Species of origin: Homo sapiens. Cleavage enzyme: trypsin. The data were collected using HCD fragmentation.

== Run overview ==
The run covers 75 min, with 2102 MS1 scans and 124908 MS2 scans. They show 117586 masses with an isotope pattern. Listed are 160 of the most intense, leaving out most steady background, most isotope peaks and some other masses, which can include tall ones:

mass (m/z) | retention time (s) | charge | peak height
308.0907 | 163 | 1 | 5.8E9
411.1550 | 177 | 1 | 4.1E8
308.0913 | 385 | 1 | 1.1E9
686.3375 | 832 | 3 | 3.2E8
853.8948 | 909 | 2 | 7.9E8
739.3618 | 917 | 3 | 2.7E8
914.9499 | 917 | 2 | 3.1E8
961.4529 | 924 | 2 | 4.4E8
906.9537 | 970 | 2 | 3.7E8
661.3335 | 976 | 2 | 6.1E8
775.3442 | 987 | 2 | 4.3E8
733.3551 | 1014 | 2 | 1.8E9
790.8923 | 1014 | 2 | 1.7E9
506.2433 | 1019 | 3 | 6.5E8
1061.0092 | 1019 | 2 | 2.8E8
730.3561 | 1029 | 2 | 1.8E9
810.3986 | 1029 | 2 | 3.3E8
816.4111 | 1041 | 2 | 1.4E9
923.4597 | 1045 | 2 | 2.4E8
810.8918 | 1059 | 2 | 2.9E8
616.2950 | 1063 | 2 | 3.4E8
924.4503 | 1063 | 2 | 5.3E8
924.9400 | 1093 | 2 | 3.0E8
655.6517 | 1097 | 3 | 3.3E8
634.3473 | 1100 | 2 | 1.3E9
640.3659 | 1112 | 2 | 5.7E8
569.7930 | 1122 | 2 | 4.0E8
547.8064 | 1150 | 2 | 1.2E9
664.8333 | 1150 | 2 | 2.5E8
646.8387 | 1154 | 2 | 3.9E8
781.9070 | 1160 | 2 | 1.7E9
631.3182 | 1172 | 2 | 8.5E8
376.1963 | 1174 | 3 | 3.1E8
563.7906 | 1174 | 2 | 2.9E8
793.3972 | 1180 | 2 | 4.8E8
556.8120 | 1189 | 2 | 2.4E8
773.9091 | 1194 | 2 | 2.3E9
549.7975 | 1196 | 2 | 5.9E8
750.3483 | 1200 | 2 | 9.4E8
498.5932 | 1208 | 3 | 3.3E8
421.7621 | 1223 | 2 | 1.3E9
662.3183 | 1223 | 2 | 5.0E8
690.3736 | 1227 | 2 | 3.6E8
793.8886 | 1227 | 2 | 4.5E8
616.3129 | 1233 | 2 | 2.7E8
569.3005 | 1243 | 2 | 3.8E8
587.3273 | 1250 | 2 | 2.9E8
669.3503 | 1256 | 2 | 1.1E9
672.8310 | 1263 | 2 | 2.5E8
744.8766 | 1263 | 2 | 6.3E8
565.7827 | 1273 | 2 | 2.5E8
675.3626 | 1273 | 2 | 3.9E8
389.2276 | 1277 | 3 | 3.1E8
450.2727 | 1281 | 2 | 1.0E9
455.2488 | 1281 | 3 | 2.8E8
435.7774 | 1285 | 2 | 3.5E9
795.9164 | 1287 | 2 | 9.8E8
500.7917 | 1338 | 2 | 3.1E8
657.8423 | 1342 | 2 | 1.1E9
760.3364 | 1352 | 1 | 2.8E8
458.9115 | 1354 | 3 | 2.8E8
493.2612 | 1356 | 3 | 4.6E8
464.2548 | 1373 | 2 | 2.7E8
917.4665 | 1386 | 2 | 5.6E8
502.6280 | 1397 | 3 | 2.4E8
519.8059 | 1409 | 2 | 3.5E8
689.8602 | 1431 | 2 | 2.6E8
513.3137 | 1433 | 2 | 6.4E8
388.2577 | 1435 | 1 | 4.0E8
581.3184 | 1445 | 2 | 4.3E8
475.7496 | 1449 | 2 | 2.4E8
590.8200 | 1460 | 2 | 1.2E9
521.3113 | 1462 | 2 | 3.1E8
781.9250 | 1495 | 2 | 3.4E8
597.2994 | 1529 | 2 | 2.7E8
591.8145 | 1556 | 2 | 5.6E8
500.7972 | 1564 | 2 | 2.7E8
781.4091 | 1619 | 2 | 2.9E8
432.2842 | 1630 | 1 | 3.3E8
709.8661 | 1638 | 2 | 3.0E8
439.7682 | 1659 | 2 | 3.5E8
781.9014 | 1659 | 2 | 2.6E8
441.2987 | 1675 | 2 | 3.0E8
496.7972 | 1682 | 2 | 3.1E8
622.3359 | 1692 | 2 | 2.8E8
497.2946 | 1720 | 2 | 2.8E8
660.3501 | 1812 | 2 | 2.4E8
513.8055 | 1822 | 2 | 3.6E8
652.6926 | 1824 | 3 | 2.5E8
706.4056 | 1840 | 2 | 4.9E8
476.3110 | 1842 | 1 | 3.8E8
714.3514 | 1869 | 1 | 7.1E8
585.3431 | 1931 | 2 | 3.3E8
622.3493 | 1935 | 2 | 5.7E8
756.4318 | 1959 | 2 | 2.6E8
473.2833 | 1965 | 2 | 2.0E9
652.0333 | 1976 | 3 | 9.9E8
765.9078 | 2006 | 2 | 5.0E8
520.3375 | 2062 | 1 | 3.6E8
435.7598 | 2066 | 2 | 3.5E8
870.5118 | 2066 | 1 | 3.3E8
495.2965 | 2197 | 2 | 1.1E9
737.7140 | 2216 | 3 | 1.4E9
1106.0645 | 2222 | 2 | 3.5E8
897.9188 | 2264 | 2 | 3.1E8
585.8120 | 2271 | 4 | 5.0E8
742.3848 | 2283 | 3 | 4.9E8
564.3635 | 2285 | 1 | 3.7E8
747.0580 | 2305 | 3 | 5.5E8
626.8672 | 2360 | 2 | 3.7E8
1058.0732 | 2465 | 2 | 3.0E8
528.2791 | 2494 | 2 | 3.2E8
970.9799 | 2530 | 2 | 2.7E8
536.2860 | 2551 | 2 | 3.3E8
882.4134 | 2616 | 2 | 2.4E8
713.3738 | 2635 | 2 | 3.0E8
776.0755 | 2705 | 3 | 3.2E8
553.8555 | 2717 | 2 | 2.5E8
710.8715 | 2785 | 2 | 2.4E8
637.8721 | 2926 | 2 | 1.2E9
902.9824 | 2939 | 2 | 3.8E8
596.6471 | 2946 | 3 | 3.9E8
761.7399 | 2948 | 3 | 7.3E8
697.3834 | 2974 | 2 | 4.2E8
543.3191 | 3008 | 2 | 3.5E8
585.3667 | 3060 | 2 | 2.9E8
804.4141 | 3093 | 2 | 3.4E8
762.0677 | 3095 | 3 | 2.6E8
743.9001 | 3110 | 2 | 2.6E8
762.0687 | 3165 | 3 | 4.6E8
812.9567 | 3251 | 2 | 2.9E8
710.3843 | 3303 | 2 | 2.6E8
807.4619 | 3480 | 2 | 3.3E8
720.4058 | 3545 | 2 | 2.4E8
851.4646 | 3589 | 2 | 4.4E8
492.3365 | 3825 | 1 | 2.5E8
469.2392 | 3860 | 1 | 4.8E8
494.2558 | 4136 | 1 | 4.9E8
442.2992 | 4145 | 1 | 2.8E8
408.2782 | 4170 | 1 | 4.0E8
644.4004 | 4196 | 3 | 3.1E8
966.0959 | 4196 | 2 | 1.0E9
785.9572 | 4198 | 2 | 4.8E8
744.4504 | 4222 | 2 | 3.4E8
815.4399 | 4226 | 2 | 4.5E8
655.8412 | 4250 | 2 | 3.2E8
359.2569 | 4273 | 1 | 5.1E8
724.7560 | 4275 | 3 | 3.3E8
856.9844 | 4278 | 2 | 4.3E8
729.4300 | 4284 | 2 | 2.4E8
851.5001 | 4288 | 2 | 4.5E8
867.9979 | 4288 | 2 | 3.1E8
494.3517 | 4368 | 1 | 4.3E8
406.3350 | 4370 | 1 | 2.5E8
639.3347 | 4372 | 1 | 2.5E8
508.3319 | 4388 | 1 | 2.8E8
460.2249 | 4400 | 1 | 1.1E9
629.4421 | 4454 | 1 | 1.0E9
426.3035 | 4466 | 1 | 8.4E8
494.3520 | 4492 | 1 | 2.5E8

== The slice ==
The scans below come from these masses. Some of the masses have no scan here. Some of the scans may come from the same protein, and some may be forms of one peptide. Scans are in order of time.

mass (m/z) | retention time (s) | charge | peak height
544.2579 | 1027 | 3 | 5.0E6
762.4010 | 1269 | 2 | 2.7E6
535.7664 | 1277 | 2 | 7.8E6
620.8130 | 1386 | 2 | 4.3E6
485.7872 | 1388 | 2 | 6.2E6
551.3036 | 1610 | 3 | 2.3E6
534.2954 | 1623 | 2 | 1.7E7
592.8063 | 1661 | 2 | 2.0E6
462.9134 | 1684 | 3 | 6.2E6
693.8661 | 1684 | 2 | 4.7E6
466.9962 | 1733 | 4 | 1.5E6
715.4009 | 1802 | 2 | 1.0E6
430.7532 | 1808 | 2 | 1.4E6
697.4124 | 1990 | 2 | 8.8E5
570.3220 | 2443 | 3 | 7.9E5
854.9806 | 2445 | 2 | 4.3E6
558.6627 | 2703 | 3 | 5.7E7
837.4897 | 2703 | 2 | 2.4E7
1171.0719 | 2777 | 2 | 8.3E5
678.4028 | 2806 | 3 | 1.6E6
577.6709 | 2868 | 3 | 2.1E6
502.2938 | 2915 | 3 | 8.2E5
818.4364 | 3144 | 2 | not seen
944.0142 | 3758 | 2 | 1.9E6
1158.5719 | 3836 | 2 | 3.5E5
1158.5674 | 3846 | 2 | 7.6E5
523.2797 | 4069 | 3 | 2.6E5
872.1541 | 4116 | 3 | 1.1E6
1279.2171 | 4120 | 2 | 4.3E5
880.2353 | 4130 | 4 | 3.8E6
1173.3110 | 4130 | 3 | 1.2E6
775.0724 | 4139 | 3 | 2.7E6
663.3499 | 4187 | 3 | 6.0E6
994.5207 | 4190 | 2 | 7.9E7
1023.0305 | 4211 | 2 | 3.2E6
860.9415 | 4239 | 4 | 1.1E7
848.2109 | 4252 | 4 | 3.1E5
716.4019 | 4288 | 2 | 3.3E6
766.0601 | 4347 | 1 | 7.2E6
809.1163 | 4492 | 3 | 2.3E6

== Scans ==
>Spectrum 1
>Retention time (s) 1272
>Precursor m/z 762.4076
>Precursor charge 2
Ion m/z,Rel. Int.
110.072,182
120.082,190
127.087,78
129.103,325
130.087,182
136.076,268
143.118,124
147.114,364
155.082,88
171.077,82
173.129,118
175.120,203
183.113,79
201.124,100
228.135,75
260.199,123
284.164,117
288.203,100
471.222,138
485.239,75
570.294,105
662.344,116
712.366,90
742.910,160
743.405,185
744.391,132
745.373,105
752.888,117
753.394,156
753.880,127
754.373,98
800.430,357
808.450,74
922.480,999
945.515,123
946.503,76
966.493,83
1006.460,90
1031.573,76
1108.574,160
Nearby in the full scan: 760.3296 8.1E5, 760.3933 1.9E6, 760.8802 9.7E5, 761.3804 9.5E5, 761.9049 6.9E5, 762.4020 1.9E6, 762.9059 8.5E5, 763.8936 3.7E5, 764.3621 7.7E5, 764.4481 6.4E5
Candidate: VTTFEHQYVSAIK via the M+1 peak
Est. probability: 90%
Ions assigned: 147.11: y1; 129.10: y1-H2O; 136.08: Y immonium; 120.08: F immonium; 110.07: H immonium; 130.09: y1-NH3; 753.39: parent-NH3++; 260.20: y2; 945.52: y8; 173.13: a2; 752.89: parent-H2O++; 284.16: b3-H2O; 201.12: b2; 712.37: y12++; 1006.46: b8; 183.11: b2-H2O; 808.45: y7

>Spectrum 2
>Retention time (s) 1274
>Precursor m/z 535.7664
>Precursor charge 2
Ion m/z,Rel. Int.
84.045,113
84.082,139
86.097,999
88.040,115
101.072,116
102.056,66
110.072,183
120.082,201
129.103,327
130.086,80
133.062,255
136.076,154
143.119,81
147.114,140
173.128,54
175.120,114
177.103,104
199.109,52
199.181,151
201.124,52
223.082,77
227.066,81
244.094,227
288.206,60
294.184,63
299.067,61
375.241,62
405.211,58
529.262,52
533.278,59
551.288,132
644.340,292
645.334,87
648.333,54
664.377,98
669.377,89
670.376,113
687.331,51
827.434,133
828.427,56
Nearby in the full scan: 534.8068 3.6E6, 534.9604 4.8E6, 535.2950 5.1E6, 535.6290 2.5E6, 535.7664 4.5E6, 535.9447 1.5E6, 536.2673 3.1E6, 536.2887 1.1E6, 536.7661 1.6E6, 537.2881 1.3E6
Candidate: DQYIEQFK
Est. probability: 99%
Protein: Alanine--glyoxylate aminotransferase 2, mitochondrial (AGXT2, Q9BYV1)
Ions assigned: 86.10: L/I immonium; 129.10: y1-H2O; 244.09: b2; 120.08: F immonium; 136.08: Y immonium; 147.11: y1; 84.08: K-NH3 immonium; 827.43: y6; 551.29: y4; 101.07: Q immonium; 88.04: a1; 84.05: E-H2O immonium; 664.38: y5; 227.07: b2-NH3; 130.09: y1-NH3; 102.06: E immonium; 294.18: y2; 533.28: y4-H2O; 405.21: y3-NH3

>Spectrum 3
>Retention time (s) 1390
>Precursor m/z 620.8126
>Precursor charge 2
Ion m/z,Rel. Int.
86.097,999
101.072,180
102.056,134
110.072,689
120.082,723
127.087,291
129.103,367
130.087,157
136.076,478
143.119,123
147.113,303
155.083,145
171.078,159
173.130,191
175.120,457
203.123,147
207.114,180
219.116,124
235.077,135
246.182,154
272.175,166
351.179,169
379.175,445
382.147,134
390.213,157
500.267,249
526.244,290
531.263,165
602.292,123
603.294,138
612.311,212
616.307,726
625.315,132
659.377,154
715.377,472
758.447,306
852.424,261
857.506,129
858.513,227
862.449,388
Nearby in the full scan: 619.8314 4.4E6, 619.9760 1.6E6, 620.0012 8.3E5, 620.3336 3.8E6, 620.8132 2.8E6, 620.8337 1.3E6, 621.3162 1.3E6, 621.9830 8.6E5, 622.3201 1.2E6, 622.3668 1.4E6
Candidate: [Formyl]-VNHFVPEAGSR
Est. probability: 85%
Protein: Collagen alpha-3(VI) chain (COL6A3, P12111)
Ions assigned: 616.31: y6; 120.08: F immonium; 110.07: H immonium; 715.38: y7; 175.12: y1; 379.18: b3; 862.45: y8; 526.24: b4; 351.18: a3; 390.21: y4; 102.06: E immonium; 625.32: b5

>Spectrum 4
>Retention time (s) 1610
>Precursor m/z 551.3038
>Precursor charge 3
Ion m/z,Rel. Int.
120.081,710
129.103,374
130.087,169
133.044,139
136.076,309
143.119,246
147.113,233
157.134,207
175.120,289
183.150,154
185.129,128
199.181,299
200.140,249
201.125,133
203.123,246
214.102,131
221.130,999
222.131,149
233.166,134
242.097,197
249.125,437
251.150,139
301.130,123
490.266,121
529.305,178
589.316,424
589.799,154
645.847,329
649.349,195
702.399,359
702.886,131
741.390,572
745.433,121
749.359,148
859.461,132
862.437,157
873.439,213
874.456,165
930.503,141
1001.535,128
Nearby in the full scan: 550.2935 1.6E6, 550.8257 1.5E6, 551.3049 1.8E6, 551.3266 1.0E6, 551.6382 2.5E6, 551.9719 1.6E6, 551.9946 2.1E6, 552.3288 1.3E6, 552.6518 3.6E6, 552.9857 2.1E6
Candidate: not identified

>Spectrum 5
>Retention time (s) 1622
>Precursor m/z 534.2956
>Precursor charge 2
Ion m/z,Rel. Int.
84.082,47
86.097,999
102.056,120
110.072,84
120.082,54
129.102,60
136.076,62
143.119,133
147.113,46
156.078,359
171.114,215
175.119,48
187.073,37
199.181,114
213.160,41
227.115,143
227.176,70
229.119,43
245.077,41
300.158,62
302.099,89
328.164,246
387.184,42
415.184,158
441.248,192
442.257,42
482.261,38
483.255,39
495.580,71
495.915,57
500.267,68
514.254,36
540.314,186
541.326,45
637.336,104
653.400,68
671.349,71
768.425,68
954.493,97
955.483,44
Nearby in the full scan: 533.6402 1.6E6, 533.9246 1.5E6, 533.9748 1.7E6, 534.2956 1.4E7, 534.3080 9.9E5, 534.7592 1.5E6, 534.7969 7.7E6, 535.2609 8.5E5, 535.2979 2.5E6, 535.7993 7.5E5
Candidate: LDAHIEELK
Est. probability: 95%
Protein: Centrosomal protein of 63 kDa (CEP63, Q96MT8)
Ions assigned: 86.10: L/I immonium; 102.06: E immonium; 954.49: y8; 110.07: H immonium; 768.43: y6; 500.27: y4-H2O; 300.16: b3; 129.10: y1-H2O; 84.08: K-NH3 immonium; 147.11: y1; 229.12: b2

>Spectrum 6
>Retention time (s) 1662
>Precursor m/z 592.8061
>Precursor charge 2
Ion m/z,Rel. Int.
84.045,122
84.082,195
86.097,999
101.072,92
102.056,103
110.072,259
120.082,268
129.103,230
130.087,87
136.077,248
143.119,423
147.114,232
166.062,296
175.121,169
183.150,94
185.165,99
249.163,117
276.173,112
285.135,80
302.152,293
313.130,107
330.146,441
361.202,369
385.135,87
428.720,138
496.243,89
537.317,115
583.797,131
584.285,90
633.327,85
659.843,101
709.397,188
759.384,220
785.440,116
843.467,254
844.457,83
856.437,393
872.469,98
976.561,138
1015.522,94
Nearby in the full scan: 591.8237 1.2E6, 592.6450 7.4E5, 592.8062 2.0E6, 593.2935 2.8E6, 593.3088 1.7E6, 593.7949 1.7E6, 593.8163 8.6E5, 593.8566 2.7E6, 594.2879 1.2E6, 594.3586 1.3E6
Candidate: [Formyl]-HFSPEEIAVK
Est. probability: 40%
Protein: Heat shock protein beta-6 (HSPB6, O14558), if the peptide is right
Ions assigned: 86.10: L/I immonium; 166.06: b1; 120.08: F immonium; 110.07: H immonium; 147.11: y1; 129.10: y1-H2O; 84.08: K-NH3 immonium; 583.80: parent-H2O++; 84.05: E-H2O immonium; 785.44: y7; 313.13: b2; 102.06: E immonium; 872.47: y8; 584.29: parent-NH3++; 130.09: y1-NH3; 285.14: a2

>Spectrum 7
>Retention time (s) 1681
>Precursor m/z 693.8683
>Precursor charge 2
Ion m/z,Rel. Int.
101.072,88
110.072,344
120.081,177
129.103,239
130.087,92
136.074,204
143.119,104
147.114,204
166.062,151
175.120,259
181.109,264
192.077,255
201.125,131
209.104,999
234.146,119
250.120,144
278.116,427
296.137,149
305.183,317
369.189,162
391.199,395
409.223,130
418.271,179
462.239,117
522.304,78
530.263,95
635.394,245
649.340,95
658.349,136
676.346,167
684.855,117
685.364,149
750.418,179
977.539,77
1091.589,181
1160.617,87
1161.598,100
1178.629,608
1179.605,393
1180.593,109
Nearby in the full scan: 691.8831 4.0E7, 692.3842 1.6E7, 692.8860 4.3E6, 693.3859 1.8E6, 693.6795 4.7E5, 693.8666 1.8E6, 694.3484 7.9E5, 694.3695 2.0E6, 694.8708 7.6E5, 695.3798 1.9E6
Candidate: AHSNNIDIISFR
Est. probability: 99%
Protein: Alanine--glyoxylate aminotransferase 2, mitochondrial (AGXT2, Q9BYV1)
Ions assigned: 209.10: b2; 1178.63: y10; 110.07: H immonium; 181.11: a2; 175.12: y1; 635.39: y5; 1091.59: y9; 750.42: y6; 120.08: F immonium; 296.14: b3; 658.35: y11++; 201.13: internal IS; 409.22: y3; 684.86: parent-H2O++; 1161.60: y10-NH3; 649.34: y11-H2O++; 1160.62: y10-H2O; 522.30: y4; 977.54: y8

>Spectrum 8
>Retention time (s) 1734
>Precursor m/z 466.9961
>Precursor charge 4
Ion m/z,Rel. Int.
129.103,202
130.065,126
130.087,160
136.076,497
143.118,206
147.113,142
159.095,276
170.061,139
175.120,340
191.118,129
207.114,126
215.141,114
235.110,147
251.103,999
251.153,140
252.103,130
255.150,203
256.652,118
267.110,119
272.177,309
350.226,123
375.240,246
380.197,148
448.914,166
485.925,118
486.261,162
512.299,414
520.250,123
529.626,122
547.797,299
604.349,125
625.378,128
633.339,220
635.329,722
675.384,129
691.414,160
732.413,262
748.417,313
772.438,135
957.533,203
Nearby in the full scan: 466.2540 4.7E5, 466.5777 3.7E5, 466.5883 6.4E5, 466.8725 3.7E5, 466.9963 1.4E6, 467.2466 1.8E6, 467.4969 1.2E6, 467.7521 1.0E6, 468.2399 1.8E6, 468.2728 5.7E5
Candidate: DYIEHLHGQFLHSLR
Est. probability: 99%
Protein: 11-beta-hydroxysteroid dehydrogenase type 2 (HSD11B2, P80365)
Ions assigned: 251.10: a2; 136.08: Y immonium; 512.30: y4; 175.12: y1; 547.80: y9++; 375.24: y3; 957.53: y8; 448.91: y11+++; 380.20: internal IEH; 251.15: internal HL; 772.44: y6; 625.38: y5; 604.35: y10++; 529.63: y13+++; 267.11: internal EH; 256.65: y4++

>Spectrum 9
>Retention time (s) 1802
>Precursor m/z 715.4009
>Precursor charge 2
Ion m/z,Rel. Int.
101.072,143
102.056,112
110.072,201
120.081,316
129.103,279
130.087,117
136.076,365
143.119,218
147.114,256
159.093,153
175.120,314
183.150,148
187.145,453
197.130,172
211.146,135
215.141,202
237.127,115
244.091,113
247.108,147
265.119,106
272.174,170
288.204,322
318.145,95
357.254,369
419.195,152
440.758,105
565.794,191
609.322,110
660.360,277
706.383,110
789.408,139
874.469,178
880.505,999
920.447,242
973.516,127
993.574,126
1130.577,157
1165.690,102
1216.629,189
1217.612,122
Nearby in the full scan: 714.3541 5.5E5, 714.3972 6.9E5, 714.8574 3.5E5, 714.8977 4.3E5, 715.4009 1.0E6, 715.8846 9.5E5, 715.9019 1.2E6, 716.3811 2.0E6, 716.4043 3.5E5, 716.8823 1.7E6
Candidate: YTATLPNQVGIPR
Est. probability: 90%
Protein: WD repeat-containing protein 72 (WDR72, Q3MJ13)
Ions assigned: 880.51: y8; 136.08: Y immonium; 175.12: y1; 272.17: y2; 419.20: b4-H2O; 247.11: b2-H2O; 101.07: Q immonium; 993.57: y9; 237.13: a2; 706.38: parent-H2O++; 265.12: b2; 440.76: y8++; 1165.69: y11; 318.15: b3-H2O
Probable co-eluting peptide: ITSPLMEPSSIEK, 2+, precursor 716.38. Ions: 147.11: y1; 215.14: b2; 660.36: y6; 789.41: y7; 920.45: y8; 1130.58: y10; 1217.61: y11

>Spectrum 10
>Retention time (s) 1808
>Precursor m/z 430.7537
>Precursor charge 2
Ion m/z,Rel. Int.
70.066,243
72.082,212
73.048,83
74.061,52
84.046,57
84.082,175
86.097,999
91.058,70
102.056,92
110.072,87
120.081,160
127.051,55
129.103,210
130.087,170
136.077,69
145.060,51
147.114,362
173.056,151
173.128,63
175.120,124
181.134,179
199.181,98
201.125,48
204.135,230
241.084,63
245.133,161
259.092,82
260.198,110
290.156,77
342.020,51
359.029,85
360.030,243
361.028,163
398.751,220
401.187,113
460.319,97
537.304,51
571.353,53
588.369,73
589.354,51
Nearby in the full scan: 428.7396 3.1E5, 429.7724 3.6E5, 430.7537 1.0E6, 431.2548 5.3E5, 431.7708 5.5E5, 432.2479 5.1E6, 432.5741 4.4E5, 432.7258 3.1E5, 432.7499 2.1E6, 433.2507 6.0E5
Candidate: [Formyl]-MLQSLLK
Est. probability: 90%
Protein: Unconventional myosin-VI (MYO6, Q9UM54) (or a close relative)
Ions assigned: 86.10: L/I immonium; 147.11: y1; 129.10: y1-H2O; 84.08: K-NH3 immonium; 130.09: y1-NH3; 245.13: a2; 401.19: b3; 260.20: y2; 460.32: y4; 588.37: y5; 84.05: Q-NH3 immonium; 571.35: y5-NH3

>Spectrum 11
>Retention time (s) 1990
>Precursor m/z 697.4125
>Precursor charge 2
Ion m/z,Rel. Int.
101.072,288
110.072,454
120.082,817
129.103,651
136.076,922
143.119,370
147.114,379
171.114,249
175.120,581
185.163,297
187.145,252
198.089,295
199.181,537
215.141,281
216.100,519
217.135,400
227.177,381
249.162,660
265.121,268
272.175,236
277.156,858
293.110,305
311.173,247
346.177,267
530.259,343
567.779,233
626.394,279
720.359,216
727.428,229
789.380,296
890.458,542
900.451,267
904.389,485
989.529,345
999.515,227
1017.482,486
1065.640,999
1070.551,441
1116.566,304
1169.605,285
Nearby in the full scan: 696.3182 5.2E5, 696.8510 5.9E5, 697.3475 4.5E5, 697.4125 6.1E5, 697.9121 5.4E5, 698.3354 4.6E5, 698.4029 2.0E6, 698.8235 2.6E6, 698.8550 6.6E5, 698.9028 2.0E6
Candidate: NTLPLQTPVSPVK
Est. probability: 90%
Protein: WD repeat-containing protein 72 (WDR72, Q3MJ13)
Ions assigned: 1065.64: y10; 129.10: y1-H2O; 216.10: b2; 147.11: y1; 198.09: b2-H2O; 101.07: Q immonium; 626.39: y6; 311.17: b3-H2O; 727.43: y7

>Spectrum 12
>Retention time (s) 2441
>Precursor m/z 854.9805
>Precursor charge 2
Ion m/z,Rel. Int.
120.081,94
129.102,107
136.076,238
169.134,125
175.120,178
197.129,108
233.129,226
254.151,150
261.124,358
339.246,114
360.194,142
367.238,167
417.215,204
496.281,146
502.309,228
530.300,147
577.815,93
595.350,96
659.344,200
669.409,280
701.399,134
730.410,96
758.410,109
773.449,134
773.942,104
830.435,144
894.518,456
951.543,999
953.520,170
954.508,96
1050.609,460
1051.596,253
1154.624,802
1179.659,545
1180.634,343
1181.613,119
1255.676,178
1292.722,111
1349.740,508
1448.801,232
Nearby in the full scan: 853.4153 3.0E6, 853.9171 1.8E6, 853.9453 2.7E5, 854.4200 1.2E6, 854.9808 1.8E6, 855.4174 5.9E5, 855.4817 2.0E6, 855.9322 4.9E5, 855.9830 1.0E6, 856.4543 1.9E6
Candidate: YPVGIEVGPQPQGVLR
Est. probability: 99%
Protein: Aspartoacylase (ASPA, P45381)
Ions assigned: 951.54: y9; 1179.66: y11; 1050.61: y10; 894.52: y8; 261.12: b2; 669.41: y6; 136.08: Y immonium; 502.31: a5; 233.13: a2; 417.22: b4; 659.34: b6; 175.12: y1; 367.24: internal PVGI; 254.15: internal PVG; 530.30: b5; 496.28: internal PVGIE; 360.19: b3; 773.45: y15++; 169.13: internal PV-CO; 1292.72: y12; 758.41: b7; 197.13: internal PV; 595.35: internal PVGIEV

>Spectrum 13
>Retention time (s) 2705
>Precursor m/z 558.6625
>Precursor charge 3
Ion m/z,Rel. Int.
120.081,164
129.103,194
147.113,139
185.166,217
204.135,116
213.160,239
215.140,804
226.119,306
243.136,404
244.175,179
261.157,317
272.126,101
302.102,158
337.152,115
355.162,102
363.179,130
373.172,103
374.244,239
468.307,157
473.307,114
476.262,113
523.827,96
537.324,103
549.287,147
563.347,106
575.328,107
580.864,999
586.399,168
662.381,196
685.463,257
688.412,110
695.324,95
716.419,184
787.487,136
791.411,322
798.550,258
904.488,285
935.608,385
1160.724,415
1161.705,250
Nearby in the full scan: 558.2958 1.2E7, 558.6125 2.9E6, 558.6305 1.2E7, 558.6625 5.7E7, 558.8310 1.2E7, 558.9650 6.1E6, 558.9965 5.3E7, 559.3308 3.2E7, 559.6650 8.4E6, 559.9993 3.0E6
Candidate: IEDGVPQHLVLVLGGK
Est. probability: 99%
Protein: Collagen alpha-3(VI) chain (COL6A3, P12111)
Ions assigned: 580.86: y11++; 215.14: a2; 1160.72: y11; 243.14: b2; 935.61: y9; 261.16: y3; 226.12: internal PQ; 798.55: y8; 685.46: y7; 213.16: internal LV; 374.24: y4; 185.17: internal LV-CO; 129.10: y1-H2O; 716.42: y14++; 586.40: y6; 302.10: internal EDG; 468.31: y9++; 147.11: y1; 363.18: internal PQH; 204.14: y2; 473.31: y5; 476.26: internal PQHL; 688.41: internal PQHLVL; 272.13: internal DGV; 523.83: y10-NH3++

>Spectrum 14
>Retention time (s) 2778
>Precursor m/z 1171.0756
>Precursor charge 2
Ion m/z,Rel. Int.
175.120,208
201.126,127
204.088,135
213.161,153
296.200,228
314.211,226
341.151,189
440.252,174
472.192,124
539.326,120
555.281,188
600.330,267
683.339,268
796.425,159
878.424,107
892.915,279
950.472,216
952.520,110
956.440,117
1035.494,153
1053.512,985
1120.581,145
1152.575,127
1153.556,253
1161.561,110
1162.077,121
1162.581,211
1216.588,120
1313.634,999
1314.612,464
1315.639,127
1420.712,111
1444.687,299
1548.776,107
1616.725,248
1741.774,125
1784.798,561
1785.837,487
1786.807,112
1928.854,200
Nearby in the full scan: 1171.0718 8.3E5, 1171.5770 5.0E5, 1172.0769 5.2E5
Candidate: IVTVGSPAGDMPYPC[Carbamidomethyl]LGAYGTSK
Est. probability: 99%
Protein: 11-beta-hydroxysteroid dehydrogenase type 2 (HSD11B2, P80365)
Ions assigned: 1313.63: y12; 1053.51: y10; 1784.80: y17; 1444.69: y13; 892.92: y17++; 683.34: y7; 1616.73: y15; 296.20: b3-H2O; 314.21: b3; 1162.58: parent-NH3++; 1928.85: y19; 555.28: y5; 796.43: y8; 1035.49: y10-H2O; 213.16: b2; 201.13: internal VT; 472.19: internal PAGDM; 1162.08: parent-H2O++; 1216.59: y11; 539.33: b6-H2O; 956.44: y9

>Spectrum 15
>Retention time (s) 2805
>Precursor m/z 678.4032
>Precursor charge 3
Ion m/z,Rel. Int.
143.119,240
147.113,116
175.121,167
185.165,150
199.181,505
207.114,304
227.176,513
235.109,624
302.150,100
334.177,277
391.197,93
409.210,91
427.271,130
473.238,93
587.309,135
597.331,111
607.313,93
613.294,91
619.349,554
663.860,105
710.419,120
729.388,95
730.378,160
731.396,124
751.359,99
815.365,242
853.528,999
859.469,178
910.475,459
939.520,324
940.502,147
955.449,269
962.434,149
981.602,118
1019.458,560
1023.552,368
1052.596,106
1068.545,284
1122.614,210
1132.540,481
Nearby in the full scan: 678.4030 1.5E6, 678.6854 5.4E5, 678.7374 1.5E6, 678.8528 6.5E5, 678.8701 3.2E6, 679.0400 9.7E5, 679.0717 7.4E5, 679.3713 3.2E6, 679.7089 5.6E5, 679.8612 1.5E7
Candidate: LK[Methyl]PEDITQIQPQQLVLR
Est. probability: 25%
Lower-ranked matches: LKPE[Methyl]DITQIQPQQLVLR [10%]; LKPED[Methyl]ITQIQPQQLVLR [5%]
The peaks do not settle the modification site.
Protein: Integrin beta-1 (ITGB1, P05556), if the peptide is right
Ions assigned (first sequence): 853.53: y7; 939.52: b8; 175.12: y1; 427.27: y7++; 710.42: b6; 981.60: y8; 597.33: b5; 1052.60: b9

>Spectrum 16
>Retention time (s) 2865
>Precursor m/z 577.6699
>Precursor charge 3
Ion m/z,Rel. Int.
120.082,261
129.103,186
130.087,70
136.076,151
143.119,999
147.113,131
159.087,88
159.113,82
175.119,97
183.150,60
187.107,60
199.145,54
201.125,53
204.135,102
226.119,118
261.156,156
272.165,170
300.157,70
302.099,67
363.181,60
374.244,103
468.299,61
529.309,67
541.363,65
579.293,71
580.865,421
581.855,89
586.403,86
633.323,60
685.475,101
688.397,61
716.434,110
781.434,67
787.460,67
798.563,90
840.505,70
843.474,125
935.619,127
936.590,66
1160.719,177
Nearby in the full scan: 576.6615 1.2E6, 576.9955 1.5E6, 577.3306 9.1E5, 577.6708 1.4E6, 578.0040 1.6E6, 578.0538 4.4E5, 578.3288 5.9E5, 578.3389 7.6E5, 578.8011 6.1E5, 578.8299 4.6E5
Relative to scan 13, this peptide measures about 57.02 Da heavier. The peaks in common include scan 13's y2, y3, y4, y6, y9, y9++, y11 and y11++. Shifted by that mass: scan 13's b2 to 300.16.
Candidate: [Carbamidomethyl]-IEDGVPQHLVLVLGGK
Est. probability: 65%
Lower-ranked matches: IE[Carbamidomethyl]DGVPQHLVLVLGGK [10%]
The peaks do not settle the modification site.
Protein: Collagen alpha-3(VI) chain (COL6A3, P12111), if the peptide is right
Ions assigned (first sequence): 143.12: a1; 580.87: y11++; 129.10: y1-H2O; 1160.72: y11; 272.17: a2; 261.16: y3; 147.11: y1; 935.62: y9; 226.12: internal PQ; 374.24: y4; 204.14: y2; 586.40: y6; 130.09: y1-NH3; 300.16: b2; 302.10: internal EDG; 468.30: y9++; 187.11: y2-NH3; 363.18: internal PQH

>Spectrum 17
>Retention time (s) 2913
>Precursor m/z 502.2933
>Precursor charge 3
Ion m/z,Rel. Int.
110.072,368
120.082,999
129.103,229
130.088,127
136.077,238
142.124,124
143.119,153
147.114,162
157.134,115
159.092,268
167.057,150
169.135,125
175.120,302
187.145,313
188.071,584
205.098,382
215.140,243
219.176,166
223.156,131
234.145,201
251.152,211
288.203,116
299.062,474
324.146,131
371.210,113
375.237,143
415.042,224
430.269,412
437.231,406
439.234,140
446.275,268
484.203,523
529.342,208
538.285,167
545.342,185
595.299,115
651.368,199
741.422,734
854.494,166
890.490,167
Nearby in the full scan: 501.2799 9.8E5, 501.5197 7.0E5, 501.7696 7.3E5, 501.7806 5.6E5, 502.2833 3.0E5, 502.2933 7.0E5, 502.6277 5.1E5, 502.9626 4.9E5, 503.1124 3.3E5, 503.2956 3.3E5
Candidate: ITLWHIPDVPVSK
Est. probability: 99%
Protein: WD repeat-containing protein 72 (WDR72, Q3MJ13)
Ions assigned: 741.42: y7; 430.27: y4; 437.23: internal LWH; 110.07: H immonium; 187.15: a2; 159.09: W immonium; 215.14: b2; 129.10: y1-H2O; 529.34: y5; 234.15: y2; 651.37: b5; 854.49: y8; 147.11: y1; 130.09: y1-NH3; 371.21: y7++

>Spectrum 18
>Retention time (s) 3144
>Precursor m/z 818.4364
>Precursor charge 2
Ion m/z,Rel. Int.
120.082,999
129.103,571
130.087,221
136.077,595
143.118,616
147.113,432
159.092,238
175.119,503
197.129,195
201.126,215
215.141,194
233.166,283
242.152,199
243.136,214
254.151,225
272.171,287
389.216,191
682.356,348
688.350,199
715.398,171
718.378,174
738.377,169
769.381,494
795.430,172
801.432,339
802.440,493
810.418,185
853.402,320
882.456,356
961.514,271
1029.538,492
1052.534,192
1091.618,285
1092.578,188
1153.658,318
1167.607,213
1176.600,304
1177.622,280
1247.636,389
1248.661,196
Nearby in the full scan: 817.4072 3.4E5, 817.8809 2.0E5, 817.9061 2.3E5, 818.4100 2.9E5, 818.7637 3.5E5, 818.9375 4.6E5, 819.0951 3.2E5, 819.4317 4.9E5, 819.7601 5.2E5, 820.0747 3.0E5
Candidate: FLQAFFISHC[Carbamidomethyl]LPR
Est. probability: 99%
Protein: 11-beta-hydroxysteroid dehydrogenase type 2 (HSD11B2, P80365)
Ions assigned: 120.08: F immonium; 175.12: y1; 769.38: y6; 1029.54: y8; 1247.64: y10; 882.46: y7; 682.36: y5; 1176.60: y9; 272.17: y2; 233.17: a2; 688.35: y11++; 389.22: b3

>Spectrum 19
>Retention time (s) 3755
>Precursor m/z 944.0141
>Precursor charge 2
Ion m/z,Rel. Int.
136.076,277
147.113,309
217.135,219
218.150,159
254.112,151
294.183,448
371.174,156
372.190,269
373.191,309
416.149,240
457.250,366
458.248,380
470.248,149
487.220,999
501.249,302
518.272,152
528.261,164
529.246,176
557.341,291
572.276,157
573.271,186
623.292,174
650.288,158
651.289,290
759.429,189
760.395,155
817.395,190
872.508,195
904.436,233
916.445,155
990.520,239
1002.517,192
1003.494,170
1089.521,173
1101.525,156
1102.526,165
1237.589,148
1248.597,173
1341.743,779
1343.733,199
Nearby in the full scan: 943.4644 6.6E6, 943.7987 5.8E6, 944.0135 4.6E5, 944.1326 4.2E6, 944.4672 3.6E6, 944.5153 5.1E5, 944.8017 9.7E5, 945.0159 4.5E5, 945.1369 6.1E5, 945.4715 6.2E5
Candidate: GIGNGFPMAAVITTPEIAK
Est. probability: 90%
Protein: Alanine--glyoxylate aminotransferase 2, mitochondrial (AGXT2, Q9BYV1)
Ions assigned: 1341.74: y13; 373.19: internal MAAV; 147.11: y1; 872.51: y8; 759.43: y7; 529.25: b6-NH3; 528.26: b6-H2O; 218.15: y2; 371.17: internal PMAA; 916.45: b10

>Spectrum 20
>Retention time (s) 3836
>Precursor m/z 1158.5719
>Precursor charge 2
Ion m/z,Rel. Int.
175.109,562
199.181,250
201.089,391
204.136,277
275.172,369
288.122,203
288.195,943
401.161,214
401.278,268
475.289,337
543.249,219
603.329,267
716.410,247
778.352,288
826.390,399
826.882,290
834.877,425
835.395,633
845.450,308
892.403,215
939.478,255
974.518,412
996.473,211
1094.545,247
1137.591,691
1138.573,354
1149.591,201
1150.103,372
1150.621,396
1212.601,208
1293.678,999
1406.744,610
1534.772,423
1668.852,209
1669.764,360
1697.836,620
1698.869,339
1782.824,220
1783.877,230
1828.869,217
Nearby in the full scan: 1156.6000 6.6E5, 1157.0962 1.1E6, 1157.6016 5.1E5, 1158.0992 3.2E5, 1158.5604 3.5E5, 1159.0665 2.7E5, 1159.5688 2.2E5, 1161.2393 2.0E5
Candidate: AEAEAWYQTKYEELQVTAGK via the M+1 peak
Est. probability: 70%
Protein: Keratin, type II cytoskeletal 79 (KRT79, Q5XKE5) (or a close relative), a common contaminant, if the peptide is right
Ions assigned: 1137.59: y10; 974.52: y9; 201.09: b2; 275.17: y3; 475.29: y5; 204.14: y2; 401.16: b4

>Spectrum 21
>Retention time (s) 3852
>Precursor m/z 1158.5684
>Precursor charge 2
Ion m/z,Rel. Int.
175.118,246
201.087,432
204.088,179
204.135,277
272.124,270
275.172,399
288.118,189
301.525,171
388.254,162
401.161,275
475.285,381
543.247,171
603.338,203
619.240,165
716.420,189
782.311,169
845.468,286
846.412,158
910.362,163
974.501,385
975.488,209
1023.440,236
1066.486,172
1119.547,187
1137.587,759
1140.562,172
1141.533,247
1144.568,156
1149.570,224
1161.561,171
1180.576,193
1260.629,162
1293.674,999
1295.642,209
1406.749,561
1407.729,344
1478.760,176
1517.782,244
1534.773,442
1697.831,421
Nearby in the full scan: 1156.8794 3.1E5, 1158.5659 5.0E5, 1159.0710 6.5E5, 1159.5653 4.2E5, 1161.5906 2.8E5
Candidate: AEAEAWYQ[Deamidated]TKYEELQVTAGK
Est. probability: 75%
Lower-ranked matches: AEAEAWYQTKYEELQVTAGK via the M+1 peak [15%]
Deamidation and a 13C precursor both add about 1 Da.
Protein: Keratin, type II cytoskeletal 79 (KRT79, Q5XKE5) (or a close relative), a common contaminant
Ions assigned (first sequence): 1137.59: y10; 201.09: b2; 275.17: y3; 974.50: y9; 475.29: y5; 845.47: y8; 204.14: y2; 401.16: b4; 272.12: b3; 1149.57: parent-H2O++; 603.34: y6; 716.42: y7; 1119.55: y10-H2O; 1478.76: y13-NH3

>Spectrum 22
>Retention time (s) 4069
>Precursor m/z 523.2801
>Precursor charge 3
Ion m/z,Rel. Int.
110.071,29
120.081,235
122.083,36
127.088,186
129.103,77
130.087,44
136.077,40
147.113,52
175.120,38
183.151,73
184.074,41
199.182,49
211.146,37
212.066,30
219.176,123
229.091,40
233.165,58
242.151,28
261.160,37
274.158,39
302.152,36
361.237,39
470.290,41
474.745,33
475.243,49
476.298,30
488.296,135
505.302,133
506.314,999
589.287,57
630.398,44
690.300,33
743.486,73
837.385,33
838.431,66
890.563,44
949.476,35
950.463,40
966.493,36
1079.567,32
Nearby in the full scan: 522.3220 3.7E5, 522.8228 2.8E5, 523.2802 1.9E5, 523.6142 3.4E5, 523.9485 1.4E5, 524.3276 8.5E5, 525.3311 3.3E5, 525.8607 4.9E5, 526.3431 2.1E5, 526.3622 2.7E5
Candidate: NNFLIQMFHYIK
Est. probability: 90%
Protein: Aspartoacylase (ASPA, P45381)
Ions assigned: 120.08: F immonium; 129.10: y1-H2O; 838.43: y6; 147.11: y1; 475.24: y7-NH3++; 130.09: y1-NH3; 229.09: b2; 136.08: Y immonium; 966.49: y7; 949.48: y7-NH3; 1079.57: y8; 212.07: b2-NH3; 110.07: H immonium

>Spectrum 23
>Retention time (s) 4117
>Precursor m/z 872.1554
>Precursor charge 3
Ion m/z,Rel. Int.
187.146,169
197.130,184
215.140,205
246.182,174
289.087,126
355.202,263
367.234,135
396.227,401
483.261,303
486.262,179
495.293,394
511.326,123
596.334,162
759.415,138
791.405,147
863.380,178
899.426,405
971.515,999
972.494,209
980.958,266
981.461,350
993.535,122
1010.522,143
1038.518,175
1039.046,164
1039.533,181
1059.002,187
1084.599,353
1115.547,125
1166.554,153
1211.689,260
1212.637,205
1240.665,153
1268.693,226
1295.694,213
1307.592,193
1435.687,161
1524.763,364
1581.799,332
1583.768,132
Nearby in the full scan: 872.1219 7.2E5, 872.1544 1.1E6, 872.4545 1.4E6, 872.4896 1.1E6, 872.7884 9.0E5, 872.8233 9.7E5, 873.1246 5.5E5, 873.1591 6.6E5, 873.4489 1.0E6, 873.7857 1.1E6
Candidate: none found

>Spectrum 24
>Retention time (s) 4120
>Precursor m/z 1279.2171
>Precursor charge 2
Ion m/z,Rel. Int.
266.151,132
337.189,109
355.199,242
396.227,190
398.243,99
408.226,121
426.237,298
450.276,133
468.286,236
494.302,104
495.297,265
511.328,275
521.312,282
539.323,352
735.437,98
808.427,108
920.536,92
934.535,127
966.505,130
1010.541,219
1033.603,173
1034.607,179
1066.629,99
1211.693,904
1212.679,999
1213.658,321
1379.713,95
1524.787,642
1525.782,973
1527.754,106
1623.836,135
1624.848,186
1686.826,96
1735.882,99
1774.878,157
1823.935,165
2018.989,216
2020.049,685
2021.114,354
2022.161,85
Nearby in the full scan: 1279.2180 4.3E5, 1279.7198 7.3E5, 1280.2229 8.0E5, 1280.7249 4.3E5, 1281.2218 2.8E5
Candidate: APSVALPVAQVPTDPGHFSVLLDVK
Est. probability: 90%
Protein: Heat shock protein beta-6 (HSPB6, O14558)
Ions assigned: 1525.78: y14 isotope; 1211.69: y11; 1524.79: y14; 539.32: b6; 426.24: b5; 521.31: b6-H2O; 355.20: b4; 396.23: internal PVAQ; 1034.61: b11 isotope; 1033.60: b11; 934.54: b10; 408.23: b5-H2O; 337.19: b4-H2O; 735.44: b8; 920.54: y8

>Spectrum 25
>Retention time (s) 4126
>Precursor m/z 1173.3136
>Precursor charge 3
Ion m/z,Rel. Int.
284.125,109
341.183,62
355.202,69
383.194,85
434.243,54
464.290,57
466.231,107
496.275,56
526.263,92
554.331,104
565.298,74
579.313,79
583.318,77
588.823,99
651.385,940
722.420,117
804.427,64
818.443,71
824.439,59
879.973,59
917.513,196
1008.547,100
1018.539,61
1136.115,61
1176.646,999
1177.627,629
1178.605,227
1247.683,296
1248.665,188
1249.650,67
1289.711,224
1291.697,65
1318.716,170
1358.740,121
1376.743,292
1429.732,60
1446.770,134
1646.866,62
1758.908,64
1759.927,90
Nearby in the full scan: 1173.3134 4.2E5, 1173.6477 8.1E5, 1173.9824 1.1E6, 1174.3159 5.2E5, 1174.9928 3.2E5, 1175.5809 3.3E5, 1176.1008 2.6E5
Candidate: LPPGVDPAAVTSALSPEGVLSIQAAPASAQAPPPAAAK
Est. probability: 90%
Protein: Heat shock protein beta-6 (HSPB6, O14558)
Ions assigned: 1176.65: b13; 651.39: y7; 1247.68: y14; 1376.74: b15; 1289.71: b14; 917.51: b10; 1318.72: y15; 1446.77: y16; 1358.74: b15-H2O; 722.42: y8; 284.13: internal DPA; 466.23: internal PPGVD; 554.33: y6; 1008.55: y11; 588.82: y13++; 526.26: internal PASAQA; 383.19: internal VDPA; 579.31: b6; 818.44: b9; 1758.91: b19; 1646.87: y18; 1429.73: y16-NH3; 464.29: b5; 496.28: internal PEGVL; 434.24: internal PPPAA

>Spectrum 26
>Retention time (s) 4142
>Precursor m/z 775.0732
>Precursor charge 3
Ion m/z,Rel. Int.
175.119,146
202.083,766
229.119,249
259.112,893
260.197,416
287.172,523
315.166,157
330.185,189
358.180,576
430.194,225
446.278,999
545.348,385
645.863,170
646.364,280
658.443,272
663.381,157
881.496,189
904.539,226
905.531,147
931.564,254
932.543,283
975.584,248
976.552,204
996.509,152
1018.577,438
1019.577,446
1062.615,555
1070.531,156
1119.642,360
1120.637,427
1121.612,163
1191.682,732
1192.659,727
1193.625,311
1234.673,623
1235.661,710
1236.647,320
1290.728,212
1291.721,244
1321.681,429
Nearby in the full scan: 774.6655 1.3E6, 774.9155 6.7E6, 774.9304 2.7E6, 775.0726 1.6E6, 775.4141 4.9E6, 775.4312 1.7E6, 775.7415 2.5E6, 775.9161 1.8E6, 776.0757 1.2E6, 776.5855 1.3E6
Candidate: IAPSMC[Carbamidomethyl]ITKPEVDFAVE[Methyl]VFR
Est. probability: 35%
Protein: Alanine--glyoxylate aminotransferase 2, mitochondrial (AGXT2, Q9BYV1), if the peptide is right
Ions assigned: 1321.68: y11; 646.36: y5-NH3; 881.50: y7; 663.38: y5; 996.51: y8; 175.12: y1

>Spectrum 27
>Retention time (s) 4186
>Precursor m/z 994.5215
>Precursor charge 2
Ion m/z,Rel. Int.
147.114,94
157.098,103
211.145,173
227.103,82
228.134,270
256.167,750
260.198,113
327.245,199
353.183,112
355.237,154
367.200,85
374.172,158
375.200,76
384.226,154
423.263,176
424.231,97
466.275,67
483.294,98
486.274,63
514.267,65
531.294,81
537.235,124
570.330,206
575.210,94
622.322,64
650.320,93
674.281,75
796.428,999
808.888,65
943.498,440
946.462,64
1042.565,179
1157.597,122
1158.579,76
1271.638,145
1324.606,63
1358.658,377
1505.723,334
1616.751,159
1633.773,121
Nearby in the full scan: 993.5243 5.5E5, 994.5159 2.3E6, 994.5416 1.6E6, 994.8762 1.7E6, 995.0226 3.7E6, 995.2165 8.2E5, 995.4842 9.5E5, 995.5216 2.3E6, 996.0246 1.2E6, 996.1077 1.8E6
Candidate: VGVVQFSNDVFPEFYLK
Est. probability: 99%
Protein: Collagen alpha-3(VI) chain (COL6A3, P12111)
Ions assigned: 796.43: y6; 256.17: b3; 943.50: y7; 1358.66: y11; 1505.72: y12; 228.13: internal VQ; 570.33: y4; 1042.57: y8; 423.26: y3; 374.17: internal FPE; 384.23: internal GVVQ; 355.24: b4; 1271.64: y10; 537.24: internal PEFY; 1157.60: y9; 260.20: y2; 157.10: b2; 483.29: b5; 147.11: y1; 650.32: internal PEFYL; 227.10: internal PE; 808.89: y13-NH3++; 946.46: b9

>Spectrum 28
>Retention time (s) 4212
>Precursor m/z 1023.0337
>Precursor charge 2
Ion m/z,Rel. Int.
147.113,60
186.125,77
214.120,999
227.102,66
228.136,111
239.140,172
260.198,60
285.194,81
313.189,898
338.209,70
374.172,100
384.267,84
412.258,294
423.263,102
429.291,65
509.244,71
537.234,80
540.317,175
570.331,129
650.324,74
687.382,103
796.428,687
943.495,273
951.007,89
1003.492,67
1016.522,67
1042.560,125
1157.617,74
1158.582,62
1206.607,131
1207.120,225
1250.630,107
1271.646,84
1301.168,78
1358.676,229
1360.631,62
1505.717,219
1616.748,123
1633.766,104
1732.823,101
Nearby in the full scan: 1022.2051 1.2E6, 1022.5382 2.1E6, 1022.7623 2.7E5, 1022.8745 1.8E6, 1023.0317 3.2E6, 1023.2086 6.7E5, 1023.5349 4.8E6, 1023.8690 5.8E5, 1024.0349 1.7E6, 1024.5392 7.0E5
Against scan 27, the neutral mass is about 57.02 Da heavier. The peaks in common include scan 27's y3, y4, y6, y7, y8, y10, y11 and y12. Shifted by that mass: that scan's b2 to 214.12, b3 to 313.19, b4 to 412.26, b5 to 540.32, b9 to 1003.49.
Candidate: [Carbamidomethyl]-VGVVQFSNDVFPEFYLK
Est. probability: 75%
Protein: Collagen alpha-3(VI) chain (COL6A3, P12111), if the peptide is right
Ions assigned: 214.12: b2; 313.19: b3; 796.43: y6; 412.26: b4; 943.50: y7; 1358.68: y11; 1505.72: y12; 540.32: b5; 570.33: y4; 1042.56: y8; 1616.75: y13-NH3; 228.14: internal VQ; 687.38: b6; 423.26: y3; 374.17: internal FPE; 1271.65: y10; 285.19: a3; 537.23: internal PEFY; 186.13: a2; 650.32: internal PEFYL; 1003.49: b9; 227.10: internal PE; 147.11: y1; 260.20: y2

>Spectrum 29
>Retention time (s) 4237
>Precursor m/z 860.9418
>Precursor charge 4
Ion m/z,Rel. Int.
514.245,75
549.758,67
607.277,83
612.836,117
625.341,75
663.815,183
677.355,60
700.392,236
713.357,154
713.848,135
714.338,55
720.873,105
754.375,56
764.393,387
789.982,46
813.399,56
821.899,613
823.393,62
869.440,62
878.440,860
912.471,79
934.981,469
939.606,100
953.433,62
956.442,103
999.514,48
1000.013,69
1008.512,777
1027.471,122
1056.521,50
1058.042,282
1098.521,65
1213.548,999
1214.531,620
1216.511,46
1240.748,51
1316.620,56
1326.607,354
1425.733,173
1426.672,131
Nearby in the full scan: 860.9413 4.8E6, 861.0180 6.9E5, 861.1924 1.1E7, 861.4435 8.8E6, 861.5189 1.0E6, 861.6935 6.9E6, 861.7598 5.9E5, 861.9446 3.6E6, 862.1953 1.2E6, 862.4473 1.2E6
Candidate: YPPPAVESDAADIVFLIDSSEGVRPDGFAHIR
Est. probability: 95%
Lower-ranked matches: PYPPAVESDAADIVFLIDSSEGVRPDGFAHIR [5%]
The order of two neighbouring residues is in doubt.
Protein: Collagen alpha-3(VI) chain (COL6A3, P12111)
Ions assigned (first sequence): 1213.55: b12; 878.44: y16++; 1008.51: y18++; 821.90: y15++; 934.98: y17++; 764.39: y14++; 1326.61: b13; 1058.04: y19++; 700.39: y6; 1027.47: b10; 612.84: y11++; 720.87: y13++; 956.44: b9; 912.47: y8; 625.34: b6; 1000.01: y18-NH3++; 1098.52: b11; 823.39: b8-H2O; 869.44: y16-H2O++; 677.36: y12++; 813.40: y15-NH3++; 754.38: b7; 999.51: y18-H2O++

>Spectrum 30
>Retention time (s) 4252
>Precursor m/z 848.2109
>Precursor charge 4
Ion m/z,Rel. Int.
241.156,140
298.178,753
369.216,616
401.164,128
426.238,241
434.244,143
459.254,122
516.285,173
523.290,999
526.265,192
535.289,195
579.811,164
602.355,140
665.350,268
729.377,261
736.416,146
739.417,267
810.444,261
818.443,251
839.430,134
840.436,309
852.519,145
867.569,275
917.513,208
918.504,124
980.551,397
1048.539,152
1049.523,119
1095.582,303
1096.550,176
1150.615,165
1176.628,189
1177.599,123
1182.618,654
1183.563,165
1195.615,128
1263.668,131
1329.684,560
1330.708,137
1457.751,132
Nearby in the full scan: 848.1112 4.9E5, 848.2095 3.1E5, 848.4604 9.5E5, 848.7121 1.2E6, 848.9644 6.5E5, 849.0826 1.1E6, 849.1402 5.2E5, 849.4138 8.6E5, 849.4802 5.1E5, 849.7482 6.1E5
Against scan 25, the neutral mass is about 128.10 Da lighter. Shared peaks include that scan's b9, b10 and b13. Shifted by that mass: that scan's y7 to 523.29 (y6 here).
Candidate: LPPGVDPAAVTSALSPEGVLSIQAAPASAQAPPPAAA
Est. probability: 60%
Protein: Heat shock protein beta-6 (HSPB6, O14558), if the peptide is right
Ions assigned: 523.29: y6; 298.18: internal LSP; 369.22: internal ALSP; 818.44: b9; 426.24: y5; 917.51: b10; 526.27: internal PASAQA; 1176.63: b13; 1048.54: y12; 434.24: internal PPPAA

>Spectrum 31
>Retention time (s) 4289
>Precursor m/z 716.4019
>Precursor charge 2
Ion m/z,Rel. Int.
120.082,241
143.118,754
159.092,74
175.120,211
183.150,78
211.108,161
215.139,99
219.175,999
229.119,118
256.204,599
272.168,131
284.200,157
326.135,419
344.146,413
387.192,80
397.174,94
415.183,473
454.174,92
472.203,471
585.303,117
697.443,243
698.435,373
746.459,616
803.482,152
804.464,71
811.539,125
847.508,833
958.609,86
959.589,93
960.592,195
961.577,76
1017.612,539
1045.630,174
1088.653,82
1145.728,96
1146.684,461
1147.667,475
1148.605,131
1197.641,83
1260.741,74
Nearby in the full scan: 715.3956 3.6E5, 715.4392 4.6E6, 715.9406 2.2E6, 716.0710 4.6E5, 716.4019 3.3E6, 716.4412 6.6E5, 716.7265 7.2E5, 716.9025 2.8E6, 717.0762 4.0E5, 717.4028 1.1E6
Candidate: [Formyl]-LSDAGITPLFLTR
Est. probability: 90%
Protein: Collagen alpha-3(VI) chain (COL6A3, P12111)
Ions assigned: 847.51: y7; 746.46: y6; 1017.61: y9; 415.18: b4; 472.20: b5; 326.14: b3-H2O; 344.15: b3; 120.08: F immonium; 175.12: y1; 960.59: y8; 211.11: b2-H2O; 229.12: b2; 215.14: internal IT; 397.17: b4-H2O; 1088.65: y10

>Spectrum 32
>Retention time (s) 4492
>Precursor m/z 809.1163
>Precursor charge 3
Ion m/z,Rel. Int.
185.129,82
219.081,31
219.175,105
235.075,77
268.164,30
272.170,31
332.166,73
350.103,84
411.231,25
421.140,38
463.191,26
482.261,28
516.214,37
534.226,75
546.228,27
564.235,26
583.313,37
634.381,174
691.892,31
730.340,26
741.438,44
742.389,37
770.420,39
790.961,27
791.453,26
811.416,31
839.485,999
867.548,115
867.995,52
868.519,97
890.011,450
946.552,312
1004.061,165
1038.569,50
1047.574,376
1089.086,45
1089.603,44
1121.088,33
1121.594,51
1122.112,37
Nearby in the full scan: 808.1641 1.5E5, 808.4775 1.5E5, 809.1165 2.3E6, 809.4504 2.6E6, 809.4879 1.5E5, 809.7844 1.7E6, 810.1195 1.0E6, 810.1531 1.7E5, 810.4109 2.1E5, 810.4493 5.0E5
Candidate: LAM[Oxidation]SDLTPVVDAITDALLAARPR
Est. probability: 99%
Protein: 11-beta-hydroxysteroid dehydrogenase type 2 (HSD11B2, P80365)
Ions assigned: 839.49: y16++; 890.01: y17++; 1047.57: y20++; 946.55: y18++; 634.38: y12++; 1004.06: y19++; 867.55: y8; 350.10: internal M[Oxidation]SD; 185.13: b2; 235.08: internal M[Oxidation]S; 534.23: b5; 332.17: b3; 1121.59: y21++ isotope; 1038.57: y20-H2O++; 741.44: y14++; 421.14: internal AM[Oxidation]SD; 583.31: b6-CH4SO; 516.21: b5-H2O; 1121.09: y21++; 272.17: y2; 691.89: y13++; 219.08: internal AM[Oxidation]; 268.16: b3-CH4SO; 482.26: internal PVVDA; 790.96: y15++; 730.34: b7-H2O

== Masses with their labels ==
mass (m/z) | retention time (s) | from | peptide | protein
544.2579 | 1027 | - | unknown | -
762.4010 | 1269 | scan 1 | VTTFEHQYVSAIK via the M+1 peak | -
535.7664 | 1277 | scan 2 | DQYIEQFK | AGXT2
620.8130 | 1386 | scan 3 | [Formyl]-VNHFVPEAGSR | COL6A3
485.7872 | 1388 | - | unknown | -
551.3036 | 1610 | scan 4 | unknown | -
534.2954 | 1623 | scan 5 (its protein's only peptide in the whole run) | LDAHIEELK | CEP63 (rests on one peptide)
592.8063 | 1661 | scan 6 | [Formyl]-HFSPEEIAVK (only a guess) | HSPB6, if the peptide is right
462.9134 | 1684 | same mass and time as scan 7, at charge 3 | AHSNNIDIISFR | AGXT2
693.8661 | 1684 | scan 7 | AHSNNIDIISFR | AGXT2
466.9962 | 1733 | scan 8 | DYIEHLHGQFLHSLR | HSD11B2
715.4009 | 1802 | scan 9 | YTATLPNQVGIPR | WDR72
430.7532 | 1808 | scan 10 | [Formyl]-MLQSLLK | MYO6 (or a close relative)
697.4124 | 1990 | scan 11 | NTLPLQTPVSPVK | WDR72
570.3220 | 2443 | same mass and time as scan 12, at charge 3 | YPVGIEVGPQPQGVLR | ASPA
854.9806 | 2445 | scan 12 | YPVGIEVGPQPQGVLR | ASPA
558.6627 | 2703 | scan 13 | IEDGVPQHLVLVLGGK | COL6A3
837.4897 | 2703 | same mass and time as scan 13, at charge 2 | IEDGVPQHLVLVLGGK | COL6A3
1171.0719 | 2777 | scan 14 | IVTVGSPAGDMPYPC[Carbamidomethyl]LGAYGTSK | HSD11B2
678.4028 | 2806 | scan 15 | LK[Methyl]PEDITQIQPQQLVLR (only a guess) | ITGB1, if the peptide is right
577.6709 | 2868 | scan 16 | [Carbamidomethyl]-IEDGVPQHLVLVLGGK (uncertain) | COL6A3, if the peptide is right
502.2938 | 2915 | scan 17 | ITLWHIPDVPVSK | WDR72
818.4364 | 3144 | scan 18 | FLQAFFISHC[Carbamidomethyl]LPR | HSD11B2
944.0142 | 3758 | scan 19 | GIGNGFPMAAVITTPEIAK | AGXT2
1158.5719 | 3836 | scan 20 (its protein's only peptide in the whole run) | AEAEAWYQTKYEELQVTAGK via the M+1 peak (uncertain) | KRT79 (or a close relative), a contaminant, if the peptide is right (rests on one peptide)
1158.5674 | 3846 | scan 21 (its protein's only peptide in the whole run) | AEAEAWYQ[Deamidated]TKYEELQVTAGK (uncertain) | KRT79 (or a close relative), a contaminant (rests on one peptide)
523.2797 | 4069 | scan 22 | NNFLIQMFHYIK | ASPA
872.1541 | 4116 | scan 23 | unknown | -
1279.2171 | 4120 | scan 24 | APSVALPVAQVPTDPGHFSVLLDVK | HSPB6
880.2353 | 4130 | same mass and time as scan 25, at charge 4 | LPPGVDPAAVTSALSPEGVLSIQAAPASAQAPPPAAAK | HSPB6
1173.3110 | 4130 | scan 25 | LPPGVDPAAVTSALSPEGVLSIQAAPASAQAPPPAAAK | HSPB6
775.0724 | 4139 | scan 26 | IAPSMC[Carbamidomethyl]ITKPEVDFAVE[Methyl]VFR (only a guess) | AGXT2, if the peptide is right
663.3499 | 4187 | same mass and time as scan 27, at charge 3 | VGVVQFSNDVFPEFYLK | COL6A3
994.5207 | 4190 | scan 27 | VGVVQFSNDVFPEFYLK | COL6A3
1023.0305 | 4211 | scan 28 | [Carbamidomethyl]-VGVVQFSNDVFPEFYLK (uncertain) | COL6A3, if the peptide is right
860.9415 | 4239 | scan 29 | YPPPAVESDAADIVFLIDSSEGVRPDGFAHIR | COL6A3
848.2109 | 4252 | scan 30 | LPPGVDPAAVTSALSPEGVLSIQAAPASAQAPPPAAA (uncertain) | HSPB6, if the peptide is right
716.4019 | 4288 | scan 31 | [Formyl]-LSDAGITPLFLTR | COL6A3
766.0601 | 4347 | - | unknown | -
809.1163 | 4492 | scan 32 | LAM[Oxidation]SDLTPVVDAITDALLAARPR | HSD11B2

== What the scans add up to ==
- Scans 2, 7 and 19: 3 peptides of Alanine--glyoxylate aminotransferase 2, mitochondrial (AGXT2, Q9BYV1). These scans cover residues 183-194, 263-270 and 351-369 of its 514 residues. Scan 26 may belong here too.
- Scans 3, 13, 27, 29 and 31: 5 peptides of Collagen alpha-3(VI) chain (COL6A3, P12111). These scans cover residues 1425-1456, 1475-1491, 1536-1551, 1728-1738 and 2533-2545 of its 3177 residues. Scans 16 and 28 may belong here too.
- Scans 8, 14, 18 and 32: 4 peptides of 11-beta-hydroxysteroid dehydrogenase type 2 (HSD11B2, P80365). These scans cover residues 214-236, 298-335 and 362-374 of its 405 residues.
- Scans 9, 11 and 17: 3 peptides of WD repeat-containing protein 72 (WDR72, Q3MJ13). These scans cover residues 349-361, 874-886 and 1044-1056 of its 1102 residues.
- Scans 12 and 22: 2 peptides of Aspartoacylase (ASPA, P45381). These scans cover residues 133-144 and 173-188 of its 313 residues.
- Scans 24 and 25: 2 peptides of Heat shock protein beta-6 (HSPB6, O14558). These scans cover residues 57-81 and 123-160 of its 160 residues. Scans 6 and 30 may belong here too.